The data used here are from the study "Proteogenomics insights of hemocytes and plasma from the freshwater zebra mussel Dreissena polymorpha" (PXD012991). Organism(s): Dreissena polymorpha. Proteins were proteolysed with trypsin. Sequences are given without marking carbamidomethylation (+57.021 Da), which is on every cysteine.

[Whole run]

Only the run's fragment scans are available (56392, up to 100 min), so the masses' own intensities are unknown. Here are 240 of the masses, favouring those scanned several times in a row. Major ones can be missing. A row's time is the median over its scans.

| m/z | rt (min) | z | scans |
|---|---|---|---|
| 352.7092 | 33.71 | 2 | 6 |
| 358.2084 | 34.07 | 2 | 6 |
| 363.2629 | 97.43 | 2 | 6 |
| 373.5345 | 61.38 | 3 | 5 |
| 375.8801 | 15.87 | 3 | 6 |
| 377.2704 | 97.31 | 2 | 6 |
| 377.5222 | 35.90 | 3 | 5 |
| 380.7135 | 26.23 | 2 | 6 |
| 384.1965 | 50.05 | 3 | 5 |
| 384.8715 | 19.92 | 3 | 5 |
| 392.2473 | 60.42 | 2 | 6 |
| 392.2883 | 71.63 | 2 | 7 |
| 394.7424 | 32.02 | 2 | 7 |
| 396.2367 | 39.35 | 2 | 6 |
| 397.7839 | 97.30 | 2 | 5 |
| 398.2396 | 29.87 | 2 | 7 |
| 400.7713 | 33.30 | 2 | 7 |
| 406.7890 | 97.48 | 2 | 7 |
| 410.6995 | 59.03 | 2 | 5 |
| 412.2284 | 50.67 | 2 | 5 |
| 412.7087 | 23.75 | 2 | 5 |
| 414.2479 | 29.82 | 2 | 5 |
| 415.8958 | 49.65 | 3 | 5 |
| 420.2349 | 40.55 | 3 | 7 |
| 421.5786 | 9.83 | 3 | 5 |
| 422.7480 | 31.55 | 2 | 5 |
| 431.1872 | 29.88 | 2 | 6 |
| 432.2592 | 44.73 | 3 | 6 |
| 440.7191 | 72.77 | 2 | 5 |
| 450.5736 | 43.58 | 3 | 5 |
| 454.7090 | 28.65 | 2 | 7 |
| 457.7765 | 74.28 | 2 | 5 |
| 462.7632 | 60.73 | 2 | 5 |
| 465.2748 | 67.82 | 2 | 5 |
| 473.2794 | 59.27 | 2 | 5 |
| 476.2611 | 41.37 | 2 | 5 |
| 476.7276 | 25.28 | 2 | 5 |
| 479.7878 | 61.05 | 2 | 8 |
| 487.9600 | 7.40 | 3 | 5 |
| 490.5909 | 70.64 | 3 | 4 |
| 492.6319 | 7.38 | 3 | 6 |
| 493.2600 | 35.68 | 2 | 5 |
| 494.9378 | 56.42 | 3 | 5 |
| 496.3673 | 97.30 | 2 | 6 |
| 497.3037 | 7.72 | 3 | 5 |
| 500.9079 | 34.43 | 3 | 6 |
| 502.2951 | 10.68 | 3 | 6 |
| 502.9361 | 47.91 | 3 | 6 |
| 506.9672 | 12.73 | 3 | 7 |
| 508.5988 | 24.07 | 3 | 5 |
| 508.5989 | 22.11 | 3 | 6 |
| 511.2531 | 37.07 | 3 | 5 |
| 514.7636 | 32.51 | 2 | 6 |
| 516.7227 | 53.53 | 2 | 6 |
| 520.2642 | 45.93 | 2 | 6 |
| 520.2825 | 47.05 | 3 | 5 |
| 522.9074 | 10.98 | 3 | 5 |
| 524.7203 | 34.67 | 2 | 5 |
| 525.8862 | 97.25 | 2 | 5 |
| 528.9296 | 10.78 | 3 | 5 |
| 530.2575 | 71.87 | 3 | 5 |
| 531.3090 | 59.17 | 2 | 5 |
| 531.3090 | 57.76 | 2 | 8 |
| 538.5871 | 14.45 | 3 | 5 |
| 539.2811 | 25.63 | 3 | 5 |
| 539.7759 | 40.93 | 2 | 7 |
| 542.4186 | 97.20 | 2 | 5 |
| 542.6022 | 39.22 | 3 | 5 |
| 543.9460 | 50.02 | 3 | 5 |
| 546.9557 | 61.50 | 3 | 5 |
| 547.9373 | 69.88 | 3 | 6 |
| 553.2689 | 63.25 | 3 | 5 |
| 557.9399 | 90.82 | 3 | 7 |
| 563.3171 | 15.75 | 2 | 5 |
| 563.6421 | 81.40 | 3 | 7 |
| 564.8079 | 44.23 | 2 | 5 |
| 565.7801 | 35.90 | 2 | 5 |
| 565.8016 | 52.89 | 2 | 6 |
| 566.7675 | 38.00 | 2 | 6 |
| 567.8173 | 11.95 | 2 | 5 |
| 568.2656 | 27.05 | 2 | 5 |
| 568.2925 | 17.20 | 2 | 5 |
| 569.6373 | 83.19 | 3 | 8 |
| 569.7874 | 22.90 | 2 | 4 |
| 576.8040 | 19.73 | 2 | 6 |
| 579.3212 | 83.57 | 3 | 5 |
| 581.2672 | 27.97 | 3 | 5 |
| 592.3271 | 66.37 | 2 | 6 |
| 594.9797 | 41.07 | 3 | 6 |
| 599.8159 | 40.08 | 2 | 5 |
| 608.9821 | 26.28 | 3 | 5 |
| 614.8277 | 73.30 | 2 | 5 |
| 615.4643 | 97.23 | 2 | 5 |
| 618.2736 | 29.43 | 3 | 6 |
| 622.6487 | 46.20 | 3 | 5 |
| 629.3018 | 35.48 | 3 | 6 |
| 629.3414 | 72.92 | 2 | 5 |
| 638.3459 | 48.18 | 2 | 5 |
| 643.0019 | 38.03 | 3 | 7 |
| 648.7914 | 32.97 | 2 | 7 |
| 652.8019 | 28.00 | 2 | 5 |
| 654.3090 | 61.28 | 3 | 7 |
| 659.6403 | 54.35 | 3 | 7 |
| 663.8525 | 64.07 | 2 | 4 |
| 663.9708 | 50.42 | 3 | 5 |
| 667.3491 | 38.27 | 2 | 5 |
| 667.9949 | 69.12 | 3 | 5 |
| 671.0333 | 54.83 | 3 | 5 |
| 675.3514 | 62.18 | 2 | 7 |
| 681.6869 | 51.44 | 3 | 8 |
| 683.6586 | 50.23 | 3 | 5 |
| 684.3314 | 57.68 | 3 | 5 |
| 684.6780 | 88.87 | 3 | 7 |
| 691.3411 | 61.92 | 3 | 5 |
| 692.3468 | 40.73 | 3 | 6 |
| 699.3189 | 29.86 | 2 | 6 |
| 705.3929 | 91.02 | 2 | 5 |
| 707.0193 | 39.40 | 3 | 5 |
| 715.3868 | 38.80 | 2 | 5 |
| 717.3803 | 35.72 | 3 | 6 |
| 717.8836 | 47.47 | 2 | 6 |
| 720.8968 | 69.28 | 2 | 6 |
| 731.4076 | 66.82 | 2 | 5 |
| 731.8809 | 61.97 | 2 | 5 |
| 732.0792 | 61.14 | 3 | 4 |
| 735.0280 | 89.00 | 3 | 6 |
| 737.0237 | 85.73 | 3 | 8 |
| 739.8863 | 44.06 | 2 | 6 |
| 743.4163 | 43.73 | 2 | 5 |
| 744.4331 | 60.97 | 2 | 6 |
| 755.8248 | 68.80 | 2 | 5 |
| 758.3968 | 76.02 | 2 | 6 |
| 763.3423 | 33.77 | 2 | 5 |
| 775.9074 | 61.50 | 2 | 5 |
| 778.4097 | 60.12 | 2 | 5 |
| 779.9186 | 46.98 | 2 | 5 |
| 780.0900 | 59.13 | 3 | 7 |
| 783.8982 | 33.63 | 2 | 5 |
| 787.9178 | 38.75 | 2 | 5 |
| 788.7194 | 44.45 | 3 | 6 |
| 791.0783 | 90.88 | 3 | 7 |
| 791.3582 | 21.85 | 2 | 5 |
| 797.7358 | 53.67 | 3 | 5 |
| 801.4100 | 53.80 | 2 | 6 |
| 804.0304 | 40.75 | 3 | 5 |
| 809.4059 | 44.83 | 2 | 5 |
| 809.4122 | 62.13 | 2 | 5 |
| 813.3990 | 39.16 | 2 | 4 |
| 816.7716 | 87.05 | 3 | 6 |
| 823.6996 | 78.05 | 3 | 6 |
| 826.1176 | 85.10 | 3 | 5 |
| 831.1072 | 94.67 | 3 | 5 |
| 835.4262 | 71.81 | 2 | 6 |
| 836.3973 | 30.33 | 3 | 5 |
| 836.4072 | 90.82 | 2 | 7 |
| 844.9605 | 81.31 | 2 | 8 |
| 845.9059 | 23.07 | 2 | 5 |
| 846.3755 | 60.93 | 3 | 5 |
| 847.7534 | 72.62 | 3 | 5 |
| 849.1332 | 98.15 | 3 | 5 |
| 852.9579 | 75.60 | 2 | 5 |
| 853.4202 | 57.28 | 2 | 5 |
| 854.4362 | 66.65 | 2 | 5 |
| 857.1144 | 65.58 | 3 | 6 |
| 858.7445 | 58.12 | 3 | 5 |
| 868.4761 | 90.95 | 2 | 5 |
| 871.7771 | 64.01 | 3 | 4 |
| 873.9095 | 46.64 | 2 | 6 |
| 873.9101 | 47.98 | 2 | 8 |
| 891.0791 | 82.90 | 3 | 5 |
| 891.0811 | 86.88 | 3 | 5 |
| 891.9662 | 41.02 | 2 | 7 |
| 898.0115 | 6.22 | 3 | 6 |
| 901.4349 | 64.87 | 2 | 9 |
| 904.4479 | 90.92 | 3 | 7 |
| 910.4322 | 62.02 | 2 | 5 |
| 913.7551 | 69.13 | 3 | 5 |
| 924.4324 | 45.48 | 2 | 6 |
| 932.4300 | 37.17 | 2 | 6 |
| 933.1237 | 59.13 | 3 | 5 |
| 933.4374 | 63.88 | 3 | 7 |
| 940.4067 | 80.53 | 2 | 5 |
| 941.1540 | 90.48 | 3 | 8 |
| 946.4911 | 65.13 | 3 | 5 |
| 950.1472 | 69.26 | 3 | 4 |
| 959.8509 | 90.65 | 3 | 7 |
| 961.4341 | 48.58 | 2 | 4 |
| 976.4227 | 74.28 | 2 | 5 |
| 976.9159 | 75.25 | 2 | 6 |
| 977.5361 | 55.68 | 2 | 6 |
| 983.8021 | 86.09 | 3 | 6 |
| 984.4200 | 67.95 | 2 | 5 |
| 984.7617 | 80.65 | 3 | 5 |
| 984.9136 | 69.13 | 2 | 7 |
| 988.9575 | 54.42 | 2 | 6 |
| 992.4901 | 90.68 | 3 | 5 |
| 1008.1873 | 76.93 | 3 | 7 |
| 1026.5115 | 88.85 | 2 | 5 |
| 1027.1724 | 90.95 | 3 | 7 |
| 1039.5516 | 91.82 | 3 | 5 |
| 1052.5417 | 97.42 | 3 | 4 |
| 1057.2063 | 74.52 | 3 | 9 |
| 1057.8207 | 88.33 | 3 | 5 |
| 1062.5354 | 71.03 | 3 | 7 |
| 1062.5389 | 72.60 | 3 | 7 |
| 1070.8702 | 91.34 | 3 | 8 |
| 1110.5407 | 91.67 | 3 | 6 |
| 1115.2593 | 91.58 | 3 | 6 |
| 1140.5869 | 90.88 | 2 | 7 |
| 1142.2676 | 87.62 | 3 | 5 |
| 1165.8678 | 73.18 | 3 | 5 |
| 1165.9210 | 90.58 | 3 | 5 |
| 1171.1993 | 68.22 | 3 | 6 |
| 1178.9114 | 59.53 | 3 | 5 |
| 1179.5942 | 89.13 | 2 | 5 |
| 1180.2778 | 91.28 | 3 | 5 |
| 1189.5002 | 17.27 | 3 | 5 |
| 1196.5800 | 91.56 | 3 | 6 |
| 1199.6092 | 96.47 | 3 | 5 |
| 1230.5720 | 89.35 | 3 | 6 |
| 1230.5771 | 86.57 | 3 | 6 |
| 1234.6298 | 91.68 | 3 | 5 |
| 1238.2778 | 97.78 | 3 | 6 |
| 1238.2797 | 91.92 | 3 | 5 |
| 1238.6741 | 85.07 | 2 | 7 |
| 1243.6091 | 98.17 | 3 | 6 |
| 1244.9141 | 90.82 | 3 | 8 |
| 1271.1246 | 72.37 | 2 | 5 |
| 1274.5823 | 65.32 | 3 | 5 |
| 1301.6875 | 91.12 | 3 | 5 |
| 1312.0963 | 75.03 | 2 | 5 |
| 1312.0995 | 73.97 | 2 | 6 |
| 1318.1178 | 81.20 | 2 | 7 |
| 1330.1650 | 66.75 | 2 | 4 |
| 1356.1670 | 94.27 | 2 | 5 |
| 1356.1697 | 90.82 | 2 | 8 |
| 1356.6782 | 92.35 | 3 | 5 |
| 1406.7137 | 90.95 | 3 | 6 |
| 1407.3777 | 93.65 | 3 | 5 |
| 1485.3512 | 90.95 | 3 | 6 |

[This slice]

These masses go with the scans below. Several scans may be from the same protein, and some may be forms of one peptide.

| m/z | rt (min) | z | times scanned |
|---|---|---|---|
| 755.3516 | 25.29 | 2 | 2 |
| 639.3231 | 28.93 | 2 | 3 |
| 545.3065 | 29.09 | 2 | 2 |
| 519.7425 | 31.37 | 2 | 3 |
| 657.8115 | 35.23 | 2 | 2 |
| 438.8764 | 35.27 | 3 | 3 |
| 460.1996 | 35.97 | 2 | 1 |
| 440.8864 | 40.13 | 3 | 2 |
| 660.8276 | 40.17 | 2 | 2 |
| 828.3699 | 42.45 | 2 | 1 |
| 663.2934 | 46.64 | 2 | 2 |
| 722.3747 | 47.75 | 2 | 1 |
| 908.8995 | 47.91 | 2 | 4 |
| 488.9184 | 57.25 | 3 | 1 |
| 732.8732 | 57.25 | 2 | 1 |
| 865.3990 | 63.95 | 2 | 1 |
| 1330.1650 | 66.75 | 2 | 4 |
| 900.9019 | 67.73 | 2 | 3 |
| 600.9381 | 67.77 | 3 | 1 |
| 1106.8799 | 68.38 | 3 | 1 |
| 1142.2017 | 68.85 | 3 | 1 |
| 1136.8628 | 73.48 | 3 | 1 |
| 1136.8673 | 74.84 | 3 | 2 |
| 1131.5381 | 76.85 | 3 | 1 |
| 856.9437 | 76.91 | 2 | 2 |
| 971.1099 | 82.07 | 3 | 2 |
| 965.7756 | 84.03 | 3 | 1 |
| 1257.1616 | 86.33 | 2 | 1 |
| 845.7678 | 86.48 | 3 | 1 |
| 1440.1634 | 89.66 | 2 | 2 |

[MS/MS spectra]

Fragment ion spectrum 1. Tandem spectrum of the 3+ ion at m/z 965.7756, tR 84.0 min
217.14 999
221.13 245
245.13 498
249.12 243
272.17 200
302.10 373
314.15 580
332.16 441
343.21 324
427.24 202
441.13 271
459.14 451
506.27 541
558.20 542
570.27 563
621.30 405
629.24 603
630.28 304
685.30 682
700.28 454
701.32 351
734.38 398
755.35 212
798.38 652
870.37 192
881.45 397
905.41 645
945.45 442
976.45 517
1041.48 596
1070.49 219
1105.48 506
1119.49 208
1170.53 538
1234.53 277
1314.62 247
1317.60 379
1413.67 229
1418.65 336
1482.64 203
Candidate: IMSIVDPNHSGYVTFECFLDFM[Oxidation]TR, 90%
From: F-actin cross-linking protein (DPMN_090261, A0A9D4KXE1)
Labelled peaks:
217.14: a2
685.30: y5
798.38: y6
1041.48: y8-CH4SO
314.15: b3-H2O
570.27: y4
506.27: y4-CH4SO
1170.53: y9-CH4SO
1105.48: y8
245.13: b2
945.45: y7
332.16: b3
621.30: y5-CH4SO
734.38: y6-CH4SO
881.45: y7-CH4SO
1317.60: y22-NH3++
1418.65: y11-CH4SO
1234.53: y9
1314.62: b12
221.13: internal TF-CO
249.12: internal TF
1413.67: b13
1482.64: y11
427.24: b4-H2O

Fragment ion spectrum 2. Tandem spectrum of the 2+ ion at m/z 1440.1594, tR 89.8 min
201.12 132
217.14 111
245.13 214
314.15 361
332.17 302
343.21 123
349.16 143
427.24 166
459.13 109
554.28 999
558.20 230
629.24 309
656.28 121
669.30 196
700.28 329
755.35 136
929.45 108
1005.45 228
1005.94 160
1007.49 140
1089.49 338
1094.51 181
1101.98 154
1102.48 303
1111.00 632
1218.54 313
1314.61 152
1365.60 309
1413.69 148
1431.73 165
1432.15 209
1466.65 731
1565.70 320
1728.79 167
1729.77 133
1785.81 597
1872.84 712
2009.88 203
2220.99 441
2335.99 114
Against scan 1, this peptide measures about 16.00 Da lighter. Shared peaks include that scan's b2, b3, b12 and b13. Moved by the same mass: scan 1's y4 to 554.28, y5 to 669.30, y7 to 929.45, y8 to 1089.49, y9 to 1218.54.
Candidate: IMSIVDPNHSGYVTFECFLDFMTR, 99%
From: F-actin cross-linking protein (DPMN_090261, A0A9D4KXE1)
Labelled peaks:
554.28: y4
1466.65: y11
1872.84: y15
1111.00: y18++
1785.81: y14
2220.99: y18
314.15: b3-H2O
1089.49: y8
1565.70: y12
1218.54: y9
1365.60: y10
1102.48: y18-NH3++
332.17: b3
1005.45: y16++
245.13: b2
2009.88: y16
669.30: y5
1094.51: b10
1728.79: y13
427.24: b4-H2O
1101.98: y18-H2O++
1314.61: b12
1413.69: b13
349.16: internal PNH
1007.49: b9
201.12: internal SI
656.28: internal PNHSGY
2335.99: y19
217.14: a2
929.45: y7

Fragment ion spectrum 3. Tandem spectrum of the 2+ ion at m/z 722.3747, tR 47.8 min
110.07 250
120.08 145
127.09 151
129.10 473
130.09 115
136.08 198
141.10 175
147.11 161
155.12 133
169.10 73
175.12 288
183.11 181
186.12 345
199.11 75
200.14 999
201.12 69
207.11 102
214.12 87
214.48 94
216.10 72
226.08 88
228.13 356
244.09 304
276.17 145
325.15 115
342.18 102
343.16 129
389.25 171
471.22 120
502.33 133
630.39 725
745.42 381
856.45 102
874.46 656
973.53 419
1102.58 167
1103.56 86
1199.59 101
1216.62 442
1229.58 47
Candidate: NINEVEN[Deamidated]QILTR, 98%
From: F-actin cross-linking protein (DPMN_090261, A0A9D4KXE1)
Labelled peaks:
200.14: a2
630.39: y5
874.46: y7
1216.62: y10
973.53: y8
745.42: y6
228.13: b2
244.09: internal NE
175.12: y1
389.25: y3
1102.58: y9
276.17: y2
502.33: y4
343.16: internal NEV
471.22: b4
325.15: b3-NH3
856.45: y7-H2O
342.18: b3
1199.59: y10-NH3
226.08: internal NE-H2O
216.10: internal NE-CO

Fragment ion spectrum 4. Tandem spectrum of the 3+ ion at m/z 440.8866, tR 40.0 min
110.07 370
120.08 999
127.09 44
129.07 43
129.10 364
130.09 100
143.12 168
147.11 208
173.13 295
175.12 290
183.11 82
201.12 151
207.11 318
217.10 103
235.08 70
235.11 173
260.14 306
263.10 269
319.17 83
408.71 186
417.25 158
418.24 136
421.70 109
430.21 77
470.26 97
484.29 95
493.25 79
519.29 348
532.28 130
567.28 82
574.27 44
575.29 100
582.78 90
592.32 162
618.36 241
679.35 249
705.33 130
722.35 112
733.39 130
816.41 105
Candidate: unidentified

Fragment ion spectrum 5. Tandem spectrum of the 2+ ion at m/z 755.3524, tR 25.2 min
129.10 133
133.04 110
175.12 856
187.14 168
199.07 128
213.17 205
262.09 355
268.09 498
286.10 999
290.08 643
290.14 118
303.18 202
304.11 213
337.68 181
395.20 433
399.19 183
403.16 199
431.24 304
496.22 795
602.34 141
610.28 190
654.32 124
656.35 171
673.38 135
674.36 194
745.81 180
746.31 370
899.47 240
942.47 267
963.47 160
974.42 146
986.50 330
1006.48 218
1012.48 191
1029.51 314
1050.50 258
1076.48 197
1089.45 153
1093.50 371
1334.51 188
Candidate: DSTLSGEM[Oxidation]AK[Carbamyl]QQR, 90%
From: F-actin cross-linking protein (DPMN_090261, A0A9D4KXE1)
Labelled peaks:
286.10: b3-H2O
175.12: y1
1093.50: y9
1029.51: y9-CH4SO
431.24: y3
1006.48: y8
304.11: b3
303.18: y2
1076.48: y9-NH3
399.19: b4-H2O
656.35: y5-NH3
602.34: y4
673.38: y5
654.32: y11++

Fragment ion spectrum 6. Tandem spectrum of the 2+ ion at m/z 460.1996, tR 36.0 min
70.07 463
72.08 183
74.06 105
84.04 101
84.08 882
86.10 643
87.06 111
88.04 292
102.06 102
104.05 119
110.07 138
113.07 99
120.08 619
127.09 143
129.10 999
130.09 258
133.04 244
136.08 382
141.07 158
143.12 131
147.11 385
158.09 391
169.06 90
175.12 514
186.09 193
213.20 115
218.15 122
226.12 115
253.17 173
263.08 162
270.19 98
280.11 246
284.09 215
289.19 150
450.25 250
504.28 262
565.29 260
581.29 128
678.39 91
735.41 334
Candidate: [Gln->pyro-Glu]-QGDADFQR, 95%
From: F-actin cross-linking protein (DPMN_090261, A0A9D4KXE1)
Labelled peaks:
120.08: immonium F
175.12: y1
158.09: y1-NH3
88.04: immonium D
450.25: y3
284.09: b3
141.07: a2
84.04: a1
169.06: b2

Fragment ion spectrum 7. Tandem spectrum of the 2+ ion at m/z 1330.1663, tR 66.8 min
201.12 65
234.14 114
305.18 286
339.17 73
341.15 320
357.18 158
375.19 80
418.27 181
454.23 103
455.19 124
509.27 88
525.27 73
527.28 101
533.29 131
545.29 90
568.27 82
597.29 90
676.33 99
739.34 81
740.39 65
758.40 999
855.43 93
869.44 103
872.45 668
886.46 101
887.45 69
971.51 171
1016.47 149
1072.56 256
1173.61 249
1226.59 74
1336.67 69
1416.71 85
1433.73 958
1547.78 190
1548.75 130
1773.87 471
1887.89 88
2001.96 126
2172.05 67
Candidate: LSSSIGINNPENPYTTVNPQDIASK, 99%
From: F-actin cross-linking protein (DPMN_090261, A0A9D4KXE1)
Labelled peaks:
758.40: y7
1433.73: y13
872.45: y8
1773.87: y16
341.15: internal NPE
305.18: y3
1072.56: y10
1173.61: y11
1547.78: y14
418.27: y4
971.51: y9
357.18: b4-H2O
533.29: y5
2001.96: y18
455.19: internal NNPE
234.14: y2
454.23: internal PQDI
869.44: b9-NH3
527.28: b6-H2O
886.46: b9
676.33: internal PYTTVN
545.29: b6
1887.89: y17
1416.71: y13-NH3
375.19: b4
1226.59: b12
525.27: internal PQDIA
1336.67: y12
2172.05: y20
740.39: y7-H2O
201.12: b2

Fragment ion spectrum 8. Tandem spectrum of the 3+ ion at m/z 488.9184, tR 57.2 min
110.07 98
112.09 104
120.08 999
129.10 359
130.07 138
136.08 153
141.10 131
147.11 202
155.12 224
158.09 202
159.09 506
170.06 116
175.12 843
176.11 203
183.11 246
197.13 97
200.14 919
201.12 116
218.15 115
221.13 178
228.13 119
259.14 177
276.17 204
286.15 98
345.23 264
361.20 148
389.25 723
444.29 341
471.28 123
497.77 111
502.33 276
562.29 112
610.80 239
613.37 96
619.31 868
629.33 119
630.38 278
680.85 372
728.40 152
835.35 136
Compared with scan 3, this peptide measures about 21.00 Da heavier. Shared peaks include scan 3's b2, y1, y2, y3 and y4.
Candidate: NINEVENQILTR with a sodium ion in place of a proton (+21.982 Da) (unlocalised), 90%
From: F-actin cross-linking protein (DPMN_090261, A0A9D4KXE1)
Labelled peaks:
200.14: a2
619.31: y10++
175.12: y1
389.25: y3
502.33: y4
610.80: y10-NH3++
276.17: y2
158.09: y1-NH3
259.14: y2-NH3
835.35: b7
228.13: b2
562.29: y9++
112.09: immonium R-NH3
613.37: y5-NH3

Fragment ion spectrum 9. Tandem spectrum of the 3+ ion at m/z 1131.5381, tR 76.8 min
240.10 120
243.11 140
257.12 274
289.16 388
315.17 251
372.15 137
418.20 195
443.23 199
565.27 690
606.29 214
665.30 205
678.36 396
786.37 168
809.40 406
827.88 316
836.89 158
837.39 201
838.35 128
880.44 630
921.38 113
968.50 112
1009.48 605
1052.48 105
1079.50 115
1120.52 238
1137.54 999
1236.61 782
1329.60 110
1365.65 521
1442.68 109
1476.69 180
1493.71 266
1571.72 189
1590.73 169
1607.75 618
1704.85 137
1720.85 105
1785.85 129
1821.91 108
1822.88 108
Candidate: SVQQYKPHMDDLETINQEVQEAMIFENR, 99%
From: F-actin cross-linking protein (DPMN_090261, A0A9D4KXE1)
Labelled peaks:
1137.54: y9
1236.61: y10
565.27: y4
880.44: y7
1607.75: y13
1009.48: y8
1365.65: y11
809.40: y6
678.36: y5
289.16: y2
827.88: b14-H2O++
257.12: internal QQ
1493.71: y12
315.17: b3
1120.52: y9-NH3
606.29: b5
665.30: b11++
837.39: b14++ M+1
443.23: b4
418.20: y3
1571.72: b13
1476.69: y12-NH3
1590.73: y13-NH3
786.37: b13++
836.89: b14++
243.11: internal NQ
372.15: internal NQE
1785.85: b15
968.50: b8
1329.60: b11
1442.68: b12
1720.85: y14

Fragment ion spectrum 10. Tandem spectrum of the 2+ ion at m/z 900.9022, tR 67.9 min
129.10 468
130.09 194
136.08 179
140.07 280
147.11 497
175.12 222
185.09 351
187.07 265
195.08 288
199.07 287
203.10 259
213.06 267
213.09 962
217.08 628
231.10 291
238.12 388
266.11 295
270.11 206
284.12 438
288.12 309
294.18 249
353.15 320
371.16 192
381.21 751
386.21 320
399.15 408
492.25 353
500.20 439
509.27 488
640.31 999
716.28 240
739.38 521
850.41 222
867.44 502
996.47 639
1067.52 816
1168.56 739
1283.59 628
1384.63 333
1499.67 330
Candidate: ETADTDTAEQVMQSFK, 99%
From: F-actin cross-linking protein (DPMN_090261, A0A9D4KXE1)
Labelled peaks:
640.31: y5
213.09: b2-H2O
1067.52: y9
381.21: y3
1168.56: y10
996.47: y8
217.08: internal DT
1283.59: y11
739.38: y6
867.44: y7
147.11: y1
509.27: y4
129.10: y1-H2O
500.20: b5-H2O
284.12: b3-H2O
399.15: b4-H2O
492.25: y4-NH3
1384.63: y12
1499.67: y13
288.12: internal TAD
231.10: b2
199.07: internal DT-H2O
187.07: internal AD
203.10: a2
294.18: y2
716.28: b7-H2O
850.41: y7-NH3
270.11: internal TAD-H2O
130.09: y1-NH3

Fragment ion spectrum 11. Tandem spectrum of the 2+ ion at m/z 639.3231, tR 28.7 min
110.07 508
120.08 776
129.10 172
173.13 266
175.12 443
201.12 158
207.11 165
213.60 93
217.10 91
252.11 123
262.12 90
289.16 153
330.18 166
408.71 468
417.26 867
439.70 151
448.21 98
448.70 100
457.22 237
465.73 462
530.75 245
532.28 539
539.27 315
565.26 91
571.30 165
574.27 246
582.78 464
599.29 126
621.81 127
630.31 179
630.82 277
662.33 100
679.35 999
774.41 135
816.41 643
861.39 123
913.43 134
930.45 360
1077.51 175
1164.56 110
Candidate: LSFNHFDKNR, 99%
From: F-actin cross-linking protein (DPMN_090261, A0A9D4KXE1)
Labelled peaks:
679.35: y5
417.26: y3
120.08: immonium F
816.41: y6
532.28: y4
110.07: immonium H
408.71: y6++
582.78: y9++
465.73: y7++
175.12: y1
930.45: y7
539.27: y8++
630.82: parent-NH3++
173.13: a2
574.27: y9-NH3++
530.75: y8-NH3++
457.22: y7-NH3++
630.31: parent-H2O++
1077.51: y8
330.18: b3-H2O
571.30: a5
201.12: b2
289.16: y2
913.43: y7-NH3
599.29: b5
252.11: internal NH
861.39: b7
1164.56: y9
662.33: y5-NH3
262.12: internal FN

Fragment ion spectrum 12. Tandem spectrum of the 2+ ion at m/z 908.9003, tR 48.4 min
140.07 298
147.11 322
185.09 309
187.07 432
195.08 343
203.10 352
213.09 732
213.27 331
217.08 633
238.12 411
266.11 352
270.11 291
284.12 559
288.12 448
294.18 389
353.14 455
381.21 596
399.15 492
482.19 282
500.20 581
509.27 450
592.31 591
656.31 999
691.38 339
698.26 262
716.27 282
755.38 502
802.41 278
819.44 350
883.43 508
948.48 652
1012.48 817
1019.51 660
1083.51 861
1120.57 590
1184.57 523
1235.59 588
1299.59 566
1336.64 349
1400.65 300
Compared with scan 10, the neutral mass is about 16.00 Da heavier. The peaks in common include scan 10's y1, y2, y3 and y4. Shifted by that mass: scan 10's y5 to 656.31, y6 to 755.38, y7 to 883.43, y8 to 1012.48, y9 to 1083.51.
Candidate: ETADTDTAEQVM[Oxidation]QSFK, 99%
From: F-actin cross-linking protein (DPMN_090261, A0A9D4KXE1)
Labelled peaks:
656.31: y5
1083.51: y9
1012.48: y8
213.09: b2-H2O
1019.51: y9-CH4SO
948.48: y8-CH4SO
217.08: internal DT
381.21: y3
592.31: y5-CH4SO
1120.57: y10-CH4SO
1235.59: y11-CH4SO
500.20: b5-H2O
1299.59: y11
284.12: b3-H2O
1184.57: y10
883.43: y7
755.38: y6
399.15: b4-H2O
509.27: y4
288.12: internal TAD
187.07: internal AD
294.18: y2
203.10: a2
819.44: y7-CH4SO
1336.64: y12-CH4SO
691.38: y6-CH4SO
147.11: y1
1400.65: y12
270.11: internal TAD-H2O
716.27: b7-H2O

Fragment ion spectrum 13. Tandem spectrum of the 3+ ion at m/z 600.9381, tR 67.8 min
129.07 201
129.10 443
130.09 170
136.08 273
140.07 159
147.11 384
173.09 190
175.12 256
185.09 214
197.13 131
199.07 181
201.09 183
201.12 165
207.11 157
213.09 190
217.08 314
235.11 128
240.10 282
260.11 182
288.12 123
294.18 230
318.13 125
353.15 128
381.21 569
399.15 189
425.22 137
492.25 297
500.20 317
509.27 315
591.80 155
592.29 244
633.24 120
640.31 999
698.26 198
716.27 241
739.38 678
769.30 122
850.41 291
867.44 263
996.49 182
Same neutral mass as scan 10, at another charge and at about the same time. Shared peaks include scan 10's y1, y2, y3, y4, y5, y6, y7 and y8.
Candidate: ETADTDTAEQVMQSFK, 99%
From: F-actin cross-linking protein (DPMN_090261, A0A9D4KXE1)
Labelled peaks:
640.31: y5
739.38: y6
381.21: y3
129.10: y1-H2O
147.11: y1
500.20: b5-H2O
509.27: y4
217.08: internal DT
492.25: y4-NH3
850.41: y7-NH3
867.44: y7
716.27: b7-H2O
294.18: y2
173.09: internal TA
213.09: b2-H2O
399.15: b4-H2O
201.09: internal AE
260.11: internal MQ
996.49: y8
199.07: internal DT-H2O
130.09: y1-NH3
207.11: internal SF-CO
425.22: y7-H2O++
235.11: internal SF
318.13: internal TDT
288.12: internal TAD
633.24: b6

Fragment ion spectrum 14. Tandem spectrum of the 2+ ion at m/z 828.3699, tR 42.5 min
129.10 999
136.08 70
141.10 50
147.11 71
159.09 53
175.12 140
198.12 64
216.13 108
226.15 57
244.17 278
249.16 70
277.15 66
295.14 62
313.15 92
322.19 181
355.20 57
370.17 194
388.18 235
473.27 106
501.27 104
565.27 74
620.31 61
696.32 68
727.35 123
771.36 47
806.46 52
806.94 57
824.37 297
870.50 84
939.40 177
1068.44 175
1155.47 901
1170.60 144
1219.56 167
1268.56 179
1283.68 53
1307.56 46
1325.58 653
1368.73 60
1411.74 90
Candidate: DSKGISEDQMNEFR, 99%
From: F-actin cross-linking protein (DPMN_090261, A0A9D4KXE1)
Labelled peaks:
1155.47: y9
1325.58: y11
824.37: y6
388.18: b4
370.17: b4-H2O
322.19: y2
1268.56: y10
939.40: y7
1068.44: y8
175.12: y1
727.35: y12++
216.13: internal SK
473.27: a5
501.27: b5
313.15: b3-H2O
565.27: y4
696.32: y5
198.12: internal SK-H2O
1307.56: y11-H2O

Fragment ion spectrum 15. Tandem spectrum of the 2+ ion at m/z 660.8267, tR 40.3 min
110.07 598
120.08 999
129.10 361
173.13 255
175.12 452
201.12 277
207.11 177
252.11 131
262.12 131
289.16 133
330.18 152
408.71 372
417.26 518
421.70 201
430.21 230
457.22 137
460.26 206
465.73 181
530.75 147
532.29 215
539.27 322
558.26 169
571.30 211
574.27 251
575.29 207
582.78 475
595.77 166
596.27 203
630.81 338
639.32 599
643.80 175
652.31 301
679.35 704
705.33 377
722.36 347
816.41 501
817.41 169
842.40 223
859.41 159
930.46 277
Candidate: unidentified

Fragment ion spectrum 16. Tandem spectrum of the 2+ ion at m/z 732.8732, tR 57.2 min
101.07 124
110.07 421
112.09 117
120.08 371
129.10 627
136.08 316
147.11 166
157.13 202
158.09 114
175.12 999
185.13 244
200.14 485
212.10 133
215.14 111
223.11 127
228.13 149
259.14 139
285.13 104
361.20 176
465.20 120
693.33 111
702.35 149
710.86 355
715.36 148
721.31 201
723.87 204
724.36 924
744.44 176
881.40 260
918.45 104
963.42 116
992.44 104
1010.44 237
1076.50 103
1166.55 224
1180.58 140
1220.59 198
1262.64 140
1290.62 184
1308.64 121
Candidate: no reliable match

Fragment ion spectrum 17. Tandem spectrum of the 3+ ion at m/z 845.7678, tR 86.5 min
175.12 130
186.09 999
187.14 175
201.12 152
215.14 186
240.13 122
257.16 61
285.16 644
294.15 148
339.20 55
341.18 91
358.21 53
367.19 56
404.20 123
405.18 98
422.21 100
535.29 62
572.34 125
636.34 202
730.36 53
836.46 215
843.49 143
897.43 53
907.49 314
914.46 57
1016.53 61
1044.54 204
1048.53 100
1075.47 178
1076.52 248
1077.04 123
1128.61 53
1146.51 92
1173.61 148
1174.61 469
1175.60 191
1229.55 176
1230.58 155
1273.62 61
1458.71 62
Candidate: ANVVGPWIENQLDAVASITIQM[Oxidation]K plus a sodium ion in place of a proton (+21.982 Da), site not determined, 40%
From: F-actin cross-linking protein (DPMN_090261, A0A9D4KXE1), if the peptide is right
Labelled peaks:
186.09: b2
285.16: b3
1174.61: y11-H2O
907.49: y8
836.46: y7
636.34: y5
1175.60: y21++
215.14: internal IT
187.14: internal IT-CO
1230.58: b11
201.12: internal SI
294.15: y2
843.49: y8-CH4SO
572.34: y5-CH4SO
404.20: y3-H2O
422.21: y3
405.18: y3-NH3
1458.71: b13
535.29: y4
257.16: a3
367.19: b4-NH3
358.21: y3-CH4SO

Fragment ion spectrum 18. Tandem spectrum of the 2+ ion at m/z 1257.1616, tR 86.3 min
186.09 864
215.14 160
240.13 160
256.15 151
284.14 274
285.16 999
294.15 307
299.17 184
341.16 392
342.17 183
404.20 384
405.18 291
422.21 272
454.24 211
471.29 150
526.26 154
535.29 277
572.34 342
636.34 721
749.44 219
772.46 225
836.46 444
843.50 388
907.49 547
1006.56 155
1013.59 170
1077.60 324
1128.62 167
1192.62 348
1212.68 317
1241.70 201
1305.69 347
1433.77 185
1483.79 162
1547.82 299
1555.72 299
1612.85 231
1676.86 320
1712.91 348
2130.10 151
Candidate: ANVVGPWIENQLDAVASITIQM[Oxidation]K, 99%
From: F-actin cross-linking protein (DPMN_090261, A0A9D4KXE1)
Labelled peaks:
285.16: b3
186.09: b2
636.34: y5
907.49: y8
836.46: y7
843.50: y8-CH4SO
404.20: y3-H2O
1192.62: y11
572.34: y5-CH4SO
1077.60: y10
1676.86: y15
294.15: y2
1547.82: y14
405.18: y3-NH3
535.29: y4
284.14: internal PW
422.21: y3
772.46: y7-CH4SO
454.24: internal GPWI
1433.77: y13
1128.62: y11-CH4SO
215.14: internal IT
1006.56: y9
2130.10: y19
256.15: internal PW-CO
471.29: y4-CH4SO

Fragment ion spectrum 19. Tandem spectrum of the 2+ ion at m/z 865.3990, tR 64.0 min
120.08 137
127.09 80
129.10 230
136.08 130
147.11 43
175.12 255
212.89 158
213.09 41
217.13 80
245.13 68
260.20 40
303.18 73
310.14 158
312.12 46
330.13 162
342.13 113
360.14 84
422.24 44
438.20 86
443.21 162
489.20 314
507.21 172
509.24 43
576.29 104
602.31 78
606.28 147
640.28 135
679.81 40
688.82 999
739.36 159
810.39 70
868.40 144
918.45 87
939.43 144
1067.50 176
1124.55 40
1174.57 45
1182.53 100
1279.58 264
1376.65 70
Candidate: [Gln->pyro-Glu]-QELPPDQAEYCIQR, 99%
From: F-actin cross-linking protein (DPMN_090261, A0A9D4KXE1)
Labelled peaks:
688.82: y11++
1279.58: y10
175.12: y1
1067.50: y8
739.36: y5
310.14: internal PPD
939.43: y7
868.40: y6
136.08: immonium Y
576.29: y4
1182.53: y9
438.20: internal PPDQ
303.18: y2
509.24: internal PPDQA
213.09: a2
679.81: y11-H2O++

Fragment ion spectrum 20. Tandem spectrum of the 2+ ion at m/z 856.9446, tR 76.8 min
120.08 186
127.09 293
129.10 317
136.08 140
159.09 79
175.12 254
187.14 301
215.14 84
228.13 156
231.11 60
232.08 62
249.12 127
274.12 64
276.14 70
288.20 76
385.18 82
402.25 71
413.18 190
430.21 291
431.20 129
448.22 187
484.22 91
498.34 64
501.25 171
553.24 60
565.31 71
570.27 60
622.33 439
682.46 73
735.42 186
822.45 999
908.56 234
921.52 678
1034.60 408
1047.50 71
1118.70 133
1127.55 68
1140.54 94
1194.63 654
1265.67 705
Candidate: EFK[Carbamyl]ACLVSLGYNIR, 90%
From: F-actin cross-linking protein (DPMN_090261, A0A9D4KXE1)
Labelled peaks:
822.45: y7
1265.67: y11
921.52: y8
1194.63: y10
622.33: y5
1034.60: y9
430.21: b3-H2O
175.12: y1
448.22: b3
735.42: y6
120.08: immonium F
501.25: b4-H2O
228.13: internal NI
136.08: immonium Y
431.20: b3-NH3
249.12: a2
288.20: y2
402.25: y3
565.31: y4
274.12: internal CL
232.08: internal AC

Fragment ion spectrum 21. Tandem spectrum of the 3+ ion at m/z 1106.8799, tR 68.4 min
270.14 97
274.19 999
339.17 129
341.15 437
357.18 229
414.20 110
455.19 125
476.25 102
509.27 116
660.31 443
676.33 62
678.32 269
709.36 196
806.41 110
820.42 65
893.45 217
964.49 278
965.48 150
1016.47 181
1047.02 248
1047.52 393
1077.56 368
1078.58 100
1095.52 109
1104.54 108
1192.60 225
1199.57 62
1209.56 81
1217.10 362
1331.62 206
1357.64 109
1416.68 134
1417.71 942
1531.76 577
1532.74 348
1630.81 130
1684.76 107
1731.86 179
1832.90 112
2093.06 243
Compared with scan 7, the neutral mass is about 659.30 Da heavier. Shifted by that mass: scan 7's y2 to 893.45 (y7 here), y3 to 964.49 (y8 here), y4 to 1077.56 (y9 here), y5 to 1192.60 (y10 here), y7 to 1417.71 (y12 here).
Candidate: LSSSIGINNPENPYTTVNPQDIASKW[Oxidation]SDVR, 90%
From: F-actin cross-linking protein (DPMN_090261, A0A9D4KXE1)
Labelled peaks:
274.19: y2
1417.71: y12
1531.76: y13
660.31: y5-H2O
341.15: internal NPE
1047.52: y18++ M+1
1077.56: y9
1217.10: y21++
964.49: y8
678.32: y5
1047.02: y18++
2093.06: y18
357.18: b4-H2O
1192.60: y10
893.45: y7
709.36: y12++
1731.86: y15
1630.81: y14
455.19: internal NNPE
1832.90: y16
806.41: y6
1095.52: b11-NH3
476.25: y4
270.14: b3-H2O
1209.56: b12-NH3
676.33: internal PYTTVN

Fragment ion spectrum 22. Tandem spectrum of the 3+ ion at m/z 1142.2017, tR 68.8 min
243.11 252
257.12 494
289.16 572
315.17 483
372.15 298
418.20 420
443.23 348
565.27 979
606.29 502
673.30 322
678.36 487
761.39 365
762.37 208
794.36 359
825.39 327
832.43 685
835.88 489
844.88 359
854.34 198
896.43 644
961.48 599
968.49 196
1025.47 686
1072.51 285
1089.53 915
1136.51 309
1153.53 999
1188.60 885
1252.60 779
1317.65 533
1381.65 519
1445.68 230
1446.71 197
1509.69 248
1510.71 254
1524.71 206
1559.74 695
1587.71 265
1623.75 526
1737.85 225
Compared with scan 9, the neutral mass is about 31.99 Da heavier. The peaks in common include scan 9's b3, b4, b5, b8, y2, y3, y4 and y5.
Candidate: SVQQYKPHM[Oxidation]DDLETINQEVQEAM[Oxidation]IFENR, 99%
From: F-actin cross-linking protein (DPMN_090261, A0A9D4KXE1)
Labelled peaks:
1153.53: y9
565.27: y4
1089.53: y9-CH4SO
1188.60: y10-CH4SO
1252.60: y10
1559.74: y13-CH4SO
1025.47: y8
832.43: y7-CH4SO
896.43: y7
961.48: y8-CH4SO
289.16: y2
1317.65: y11-CH4SO
1623.75: y13
1381.65: y11
606.29: b5
257.12: internal QQ
835.88: b14-H2O++
678.36: y5
315.17: b3
418.20: y3
761.39: y6-CH4SO
794.36: b13++
844.88: b14++
443.23: b4
825.39: y6
673.30: b11++
372.15: internal NQE
1587.71: b13
243.11: internal NQ
1509.69: y12
1737.85: b15-CH4SO
968.49: b8

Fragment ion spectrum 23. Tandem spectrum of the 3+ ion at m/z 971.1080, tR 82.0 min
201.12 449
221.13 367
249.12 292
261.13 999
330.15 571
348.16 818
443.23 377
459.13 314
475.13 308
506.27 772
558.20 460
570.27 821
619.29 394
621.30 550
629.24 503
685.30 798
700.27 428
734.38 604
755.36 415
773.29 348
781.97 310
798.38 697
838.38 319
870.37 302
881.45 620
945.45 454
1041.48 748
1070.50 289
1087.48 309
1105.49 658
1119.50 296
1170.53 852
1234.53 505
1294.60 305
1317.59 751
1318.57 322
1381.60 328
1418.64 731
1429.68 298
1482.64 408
Compared with scan 1, the neutral mass is about 16.00 Da heavier. Recurring here: scan 1's y4, y5, y6, y7, y8, y9 and y11. Shifted by that mass: scan 1's b2 to 261.13, b3 to 348.16, b13 to 1429.68.
Candidate: IM[Oxidation]SIVDPNHSGYVTFECFLDFM[Oxidation]TR, 90%
From: F-actin cross-linking protein (DPMN_090261, A0A9D4KXE1)
Labelled peaks:
261.13: b2
1170.53: y9-CH4SO
570.27: y4
348.16: b3
685.30: y5
506.27: y4-CH4SO
1317.59: y22-NH3++
1041.48: y8-CH4SO
1418.64: y11-CH4SO
798.38: y6
1105.49: y8
881.45: y7-CH4SO
734.38: y6-CH4SO
330.15: b3-H2O
621.30: y5-CH4SO
1234.53: y9
945.45: y7
201.12: internal SI
1482.64: y11
443.23: b4-H2O
221.13: internal TF-CO
1381.60: y10
1318.57: b22++
1087.48: y8-H2O
1429.68: b13
249.12: internal TF

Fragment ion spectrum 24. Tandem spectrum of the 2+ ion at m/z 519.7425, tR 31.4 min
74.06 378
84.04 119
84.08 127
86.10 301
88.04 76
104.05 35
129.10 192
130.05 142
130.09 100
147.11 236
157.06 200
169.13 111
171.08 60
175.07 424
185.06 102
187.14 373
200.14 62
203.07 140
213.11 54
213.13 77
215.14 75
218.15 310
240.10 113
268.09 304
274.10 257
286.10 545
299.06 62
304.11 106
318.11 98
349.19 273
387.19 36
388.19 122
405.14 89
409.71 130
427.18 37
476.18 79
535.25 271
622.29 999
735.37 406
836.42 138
Compared with scan 5, the neutral mass is about 471.22 Da lighter. Recurring here: scan 5's b3. Shifted by that mass: that scan's y8 to 535.25 (y5 here), y9 to 622.29 (y6 here).
Candidate: DSTLSGEMAK, 99%
From: F-actin cross-linking protein (DPMN_090261, A0A9D4KXE1)
Labelled peaks:
622.29: y6
286.10: b3-H2O
175.07: a2
735.37: y7
74.06: immonium T
187.14: internal TL-CO
218.15: y2
86.10: immonium L/I
349.19: y3
535.25: y5
274.10: internal SGE
147.11: y1
129.10: y1-H2O
203.07: b2
836.42: y8
409.71: y8-H2O++
84.08: immonium K-NH3
84.04: immonium E-H2O
304.11: b3
185.06: b2-H2O
130.09: y1-NH3
318.11: internal GEM
405.14: internal SGEM
88.04: a1
215.14: internal TL
200.14: y2-H2O
387.19: internal LSGE
104.05: immonium M

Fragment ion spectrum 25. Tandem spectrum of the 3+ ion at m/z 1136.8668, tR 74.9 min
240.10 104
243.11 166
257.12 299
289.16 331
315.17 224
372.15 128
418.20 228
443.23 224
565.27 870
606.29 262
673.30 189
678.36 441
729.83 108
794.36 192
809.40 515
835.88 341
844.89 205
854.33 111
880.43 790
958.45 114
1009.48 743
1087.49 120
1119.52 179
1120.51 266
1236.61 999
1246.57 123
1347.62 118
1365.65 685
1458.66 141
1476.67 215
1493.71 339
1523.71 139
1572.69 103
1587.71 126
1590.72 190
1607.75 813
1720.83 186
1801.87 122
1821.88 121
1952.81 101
Against scan 22, the neutral mass is about 16.00 Da lighter. Recurring here: scan 22's b11++, b13, b13++, b14++, y2, y3, y4 and y5. Moved by the same mass: scan 22's y6 to 809.40, y7 to 880.43, y8 to 1009.48, y10 to 1236.61, y11 to 1365.65.
Candidate: SVQQYKPHM[Oxidation]DDLETINQEVQEAMIFENR, 99%
From: F-actin cross-linking protein (DPMN_090261, A0A9D4KXE1)
Labelled peaks:
1236.61: y10
565.27: y4
1607.75: y13
880.43: y7
1009.48: y8
1365.65: y11
809.40: y6
678.36: y5
835.88: b14-H2O++
1493.71: y12
289.16: y2
257.12: internal QQ
1120.51: y9-NH3
606.29: b5
418.20: y3
315.17: b3
443.23: b4
1476.67: y12-NH3
844.89: b14++
794.36: b13++
1590.72: y13-NH3
673.30: b11++
1720.83: y14
1119.52: y9-H2O
243.11: internal NQ
1458.66: b12
1523.71: b13-CH4SO
372.15: internal NQE
1587.71: b13
1821.88: y15
958.45: b16++
729.83: b12++

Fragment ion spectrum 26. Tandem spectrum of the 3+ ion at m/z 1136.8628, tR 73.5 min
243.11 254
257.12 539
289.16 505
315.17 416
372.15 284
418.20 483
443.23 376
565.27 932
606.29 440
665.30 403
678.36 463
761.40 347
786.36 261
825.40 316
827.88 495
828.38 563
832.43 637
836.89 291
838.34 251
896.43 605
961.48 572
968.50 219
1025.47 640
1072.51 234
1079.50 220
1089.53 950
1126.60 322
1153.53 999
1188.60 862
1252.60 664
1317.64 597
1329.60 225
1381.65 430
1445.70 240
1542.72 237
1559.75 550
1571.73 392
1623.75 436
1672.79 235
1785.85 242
The same precursor as scan 25. A modification may sit on another residue here, which would move the fragments between the two sites. Shared peaks include scan 25's b3, b4, b5, y2, y3, y4 and y5.
Candidate: SVQQYKPHMDDLETINQEVQEAM[Oxidation]IFENR, 99%
From: F-actin cross-linking protein (DPMN_090261, A0A9D4KXE1)
Labelled peaks:
1153.53: y9
1089.53: y9-CH4SO
565.27: y4
1188.60: y10-CH4SO
1252.60: y10
1025.47: y8
832.43: y7-CH4SO
896.43: y7
1317.64: y11-CH4SO
961.48: y8-CH4SO
828.38: b14-NH3++
1559.75: y13-CH4SO
257.12: internal QQ
289.16: y2
827.88: b14-H2O++
418.20: y3
678.36: y5
606.29: b5
1623.75: y13
1381.65: y11
315.17: b3
665.30: b11++
1571.73: b13
443.23: b4
761.40: y6-CH4SO
825.40: y6
836.89: b14++
372.15: internal NQE
786.36: b13++
243.11: internal NQ
1785.85: b15
1445.70: y12-CH4SO
1329.60: b11
968.50: b8

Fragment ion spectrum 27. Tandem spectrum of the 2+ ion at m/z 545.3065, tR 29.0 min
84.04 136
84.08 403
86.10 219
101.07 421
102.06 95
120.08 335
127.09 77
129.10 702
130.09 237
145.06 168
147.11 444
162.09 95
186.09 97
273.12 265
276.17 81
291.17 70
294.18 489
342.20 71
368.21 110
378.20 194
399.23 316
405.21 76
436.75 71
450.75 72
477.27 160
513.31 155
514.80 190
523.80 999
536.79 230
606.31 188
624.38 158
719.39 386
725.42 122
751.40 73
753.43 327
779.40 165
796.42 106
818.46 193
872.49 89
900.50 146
Candidate: RLEPK[Carbamyl]EFK, 35%
From: F-actin cross-linking protein (DPMN_090261, A0A9D4KXE1), if the peptide is right
Labelled peaks:
129.10: y1-H2O
294.18: y2
147.11: y1
84.08: immonium K-NH3
120.08: immonium F
399.23: b3
130.09: y1-NH3
536.79: parent-NH3++
86.10: immonium L/I
779.40: b6-NH3
84.04: immonium E-H2O
796.42: b6
102.06: immonium E
276.17: y2-H2O
405.21: y3-H2O

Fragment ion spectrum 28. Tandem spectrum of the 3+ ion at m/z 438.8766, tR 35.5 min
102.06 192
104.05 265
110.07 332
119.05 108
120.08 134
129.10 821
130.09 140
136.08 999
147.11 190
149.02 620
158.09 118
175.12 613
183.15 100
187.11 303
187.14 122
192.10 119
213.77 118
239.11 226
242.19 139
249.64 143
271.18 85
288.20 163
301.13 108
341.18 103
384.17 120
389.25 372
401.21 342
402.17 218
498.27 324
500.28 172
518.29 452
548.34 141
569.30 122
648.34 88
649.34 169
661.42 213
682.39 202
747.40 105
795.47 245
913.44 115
Candidate: YTHYTMETLR, 99%
From: F-actin cross-linking protein (DPMN_090261, A0A9D4KXE1)
Labelled peaks:
136.08: immonium Y
175.12: y1
518.29: y4
389.25: y3
110.07: immonium H
104.05: immonium M
239.11: internal TH
402.17: b3
102.06: immonium E
500.28: y4-H2O
288.20: y2
384.17: b3-H2O
158.09: y1-NH3
913.44: y7
301.13: internal HY
271.18: y2-NH3

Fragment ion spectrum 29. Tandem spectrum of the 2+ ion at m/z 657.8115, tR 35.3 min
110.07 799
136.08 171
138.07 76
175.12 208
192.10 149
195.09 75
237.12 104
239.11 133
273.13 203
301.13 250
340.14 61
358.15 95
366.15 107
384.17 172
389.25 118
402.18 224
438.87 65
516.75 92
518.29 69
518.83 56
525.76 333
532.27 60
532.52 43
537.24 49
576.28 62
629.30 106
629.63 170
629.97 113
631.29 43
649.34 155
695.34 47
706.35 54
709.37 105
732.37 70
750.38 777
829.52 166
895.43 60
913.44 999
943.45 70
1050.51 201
Same neutral mass as scan 28, at another charge and at about the same time. Recurring here: scan 28's b3, y1, y3, y4 and y7.
Candidate: YTHYTMETLR, 99%
From: F-actin cross-linking protein (DPMN_090261, A0A9D4KXE1)
Labelled peaks:
913.44: y7
110.07: immonium H
750.38: y6
525.76: y8++
301.13: internal HY
402.18: b3
175.12: y1
273.13: internal HY-CO
1050.51: y8
384.17: b3-H2O
136.08: immonium Y
649.34: y5
239.11: internal TH
389.25: y3
237.12: a2
516.75: y8-H2O++
732.37: y6-H2O
518.29: y4
576.28: y9++
895.43: y7-H2O

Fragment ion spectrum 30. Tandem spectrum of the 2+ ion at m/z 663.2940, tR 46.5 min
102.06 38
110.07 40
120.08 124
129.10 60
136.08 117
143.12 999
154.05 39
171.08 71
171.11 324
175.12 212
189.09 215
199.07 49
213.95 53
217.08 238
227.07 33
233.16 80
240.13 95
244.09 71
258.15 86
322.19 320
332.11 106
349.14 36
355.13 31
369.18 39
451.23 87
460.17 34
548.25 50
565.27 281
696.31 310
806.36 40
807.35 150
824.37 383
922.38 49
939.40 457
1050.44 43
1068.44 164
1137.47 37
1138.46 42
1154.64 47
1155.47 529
Against scan 14, the neutral mass is about 330.15 Da lighter. Shared peaks include that scan's y1, y2, y4, y5, y6, y7, y8 and y9. Moved by the same mass: scan 14's b5 to 171.11 (b2 here).
Candidate: GISEDQMNEFR, 99%
From: F-actin cross-linking protein (DPMN_090261, A0A9D4KXE1)
Labelled peaks:
143.12: a2
1155.47: y9
939.40: y7
824.37: y6
171.11: b2
322.19: y2
696.31: y5
565.27: y4
217.08: internal SE
189.09: internal SE-CO
175.12: y1
1068.44: y8
807.35: y6-NH3
120.08: immonium F
332.11: internal SED
240.13: b3-H2O
451.23: y3
258.15: b3
244.09: internal DQ
548.25: y4-NH3
199.07: internal SE-H2O
922.38: y7-NH3
1050.44: y8-H2O
1138.46: y9-NH3
806.36: y6-H2O
369.18: b4-H2O
102.06: immonium E
1137.47: y9-H2O
460.17: internal SEDQ

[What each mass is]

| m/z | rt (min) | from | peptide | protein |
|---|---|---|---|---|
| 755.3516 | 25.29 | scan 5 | DSTLSGEM[Oxidation]AK[Carbamyl]QQR | F-actin cross-linking protein (A0A9D4KXE1) |
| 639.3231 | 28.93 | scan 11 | LSFNHFDKNR | F-actin cross-linking protein (A0A9D4KXE1) |
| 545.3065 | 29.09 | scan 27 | RLEPK[Carbamyl]EFK (only a guess) | F-actin cross-linking protein (A0A9D4KXE1), if the peptide is right |
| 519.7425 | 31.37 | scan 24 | DSTLSGEMAK | F-actin cross-linking protein (A0A9D4KXE1) |
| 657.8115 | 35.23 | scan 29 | YTHYTMETLR | F-actin cross-linking protein (A0A9D4KXE1) |
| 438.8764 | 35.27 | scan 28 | YTHYTMETLR | F-actin cross-linking protein (A0A9D4KXE1) |
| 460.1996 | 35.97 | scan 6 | [Gln->pyro-Glu]-QGDADFQR | F-actin cross-linking protein (A0A9D4KXE1) |
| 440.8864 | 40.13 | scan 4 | not assigned | - |
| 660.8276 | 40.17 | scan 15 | not assigned | - |
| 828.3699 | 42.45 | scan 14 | DSKGISEDQMNEFR | F-actin cross-linking protein (A0A9D4KXE1) |
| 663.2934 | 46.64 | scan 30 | GISEDQMNEFR | F-actin cross-linking protein (A0A9D4KXE1) |
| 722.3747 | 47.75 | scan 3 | NINEVEN[Deamidated]QILTR | F-actin cross-linking protein (A0A9D4KXE1) |
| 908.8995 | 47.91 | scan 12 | ETADTDTAEQVM[Oxidation]QSFK | F-actin cross-linking protein (A0A9D4KXE1) |
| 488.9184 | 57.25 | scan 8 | NINEVENQILTR and a sodium ion in place of a proton (+21.982 Da), position not fixed by the fragments | F-actin cross-linking protein (A0A9D4KXE1) |
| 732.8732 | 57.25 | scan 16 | not assigned | - |
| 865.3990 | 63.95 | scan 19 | [Gln->pyro-Glu]-QELPPDQAEYCIQR | F-actin cross-linking protein (A0A9D4KXE1) |
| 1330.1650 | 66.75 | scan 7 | LSSSIGINNPENPYTTVNPQDIASK | F-actin cross-linking protein (A0A9D4KXE1) |
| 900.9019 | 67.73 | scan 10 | ETADTDTAEQVMQSFK | F-actin cross-linking protein (A0A9D4KXE1) |
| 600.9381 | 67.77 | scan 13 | ETADTDTAEQVMQSFK | F-actin cross-linking protein (A0A9D4KXE1) |
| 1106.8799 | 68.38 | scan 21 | LSSSIGINNPENPYTTVNPQDIASKW[Oxidation]SDVR | F-actin cross-linking protein (A0A9D4KXE1) |
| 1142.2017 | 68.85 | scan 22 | SVQQYKPHM[Oxidation]DDLETINQEVQEAM[Oxidation]IFENR | F-actin cross-linking protein (A0A9D4KXE1) |
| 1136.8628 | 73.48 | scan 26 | SVQQYKPHMDDLETINQEVQEAM[Oxidation]IFENR | F-actin cross-linking protein (A0A9D4KXE1) |
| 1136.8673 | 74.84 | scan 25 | SVQQYKPHM[Oxidation]DDLETINQEVQEAMIFENR | F-actin cross-linking protein (A0A9D4KXE1) |
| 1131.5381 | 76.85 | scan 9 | SVQQYKPHMDDLETINQEVQEAMIFENR | F-actin cross-linking protein (A0A9D4KXE1) |
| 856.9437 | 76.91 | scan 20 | EFK[Carbamyl]ACLVSLGYNIR | F-actin cross-linking protein (A0A9D4KXE1) |
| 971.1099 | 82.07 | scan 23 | IM[Oxidation]SIVDPNHSGYVTFECFLDFM[Oxidation]TR | F-actin cross-linking protein (A0A9D4KXE1) |
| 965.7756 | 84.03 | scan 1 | IMSIVDPNHSGYVTFECFLDFM[Oxidation]TR | F-actin cross-linking protein (A0A9D4KXE1) |
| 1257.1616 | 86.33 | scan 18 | ANVVGPWIENQLDAVASITIQM[Oxidation]K | F-actin cross-linking protein (A0A9D4KXE1) |
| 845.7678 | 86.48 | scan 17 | ANVVGPWIENQLDAVASITIQM[Oxidation]K + a sodium ion in place of a proton (+21.982 Da) (site open) (only a guess) | F-actin cross-linking protein (A0A9D4KXE1), if the peptide is right |
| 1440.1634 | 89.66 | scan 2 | IMSIVDPNHSGYVTFECFLDFMTR | F-actin cross-linking protein (A0A9D4KXE1) |

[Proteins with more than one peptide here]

- Scans 1, 2, 3, 5, 6, 7, 8, 9, 10, 11, 12, 13, 14, 18, 19, 20, 21, 22, 23, 24, 25, 26, 28, 29 and 30: 16 peptides of F-actin cross-linking protein (DPMN_090261, A0A9D4KXE1). These scans cover residues 577-606, 613-625, 637-659, 675-712, 725-760, 768-781, 785-832 and 848-861 of its 927 residues. Scans 17 and 27 may belong here too.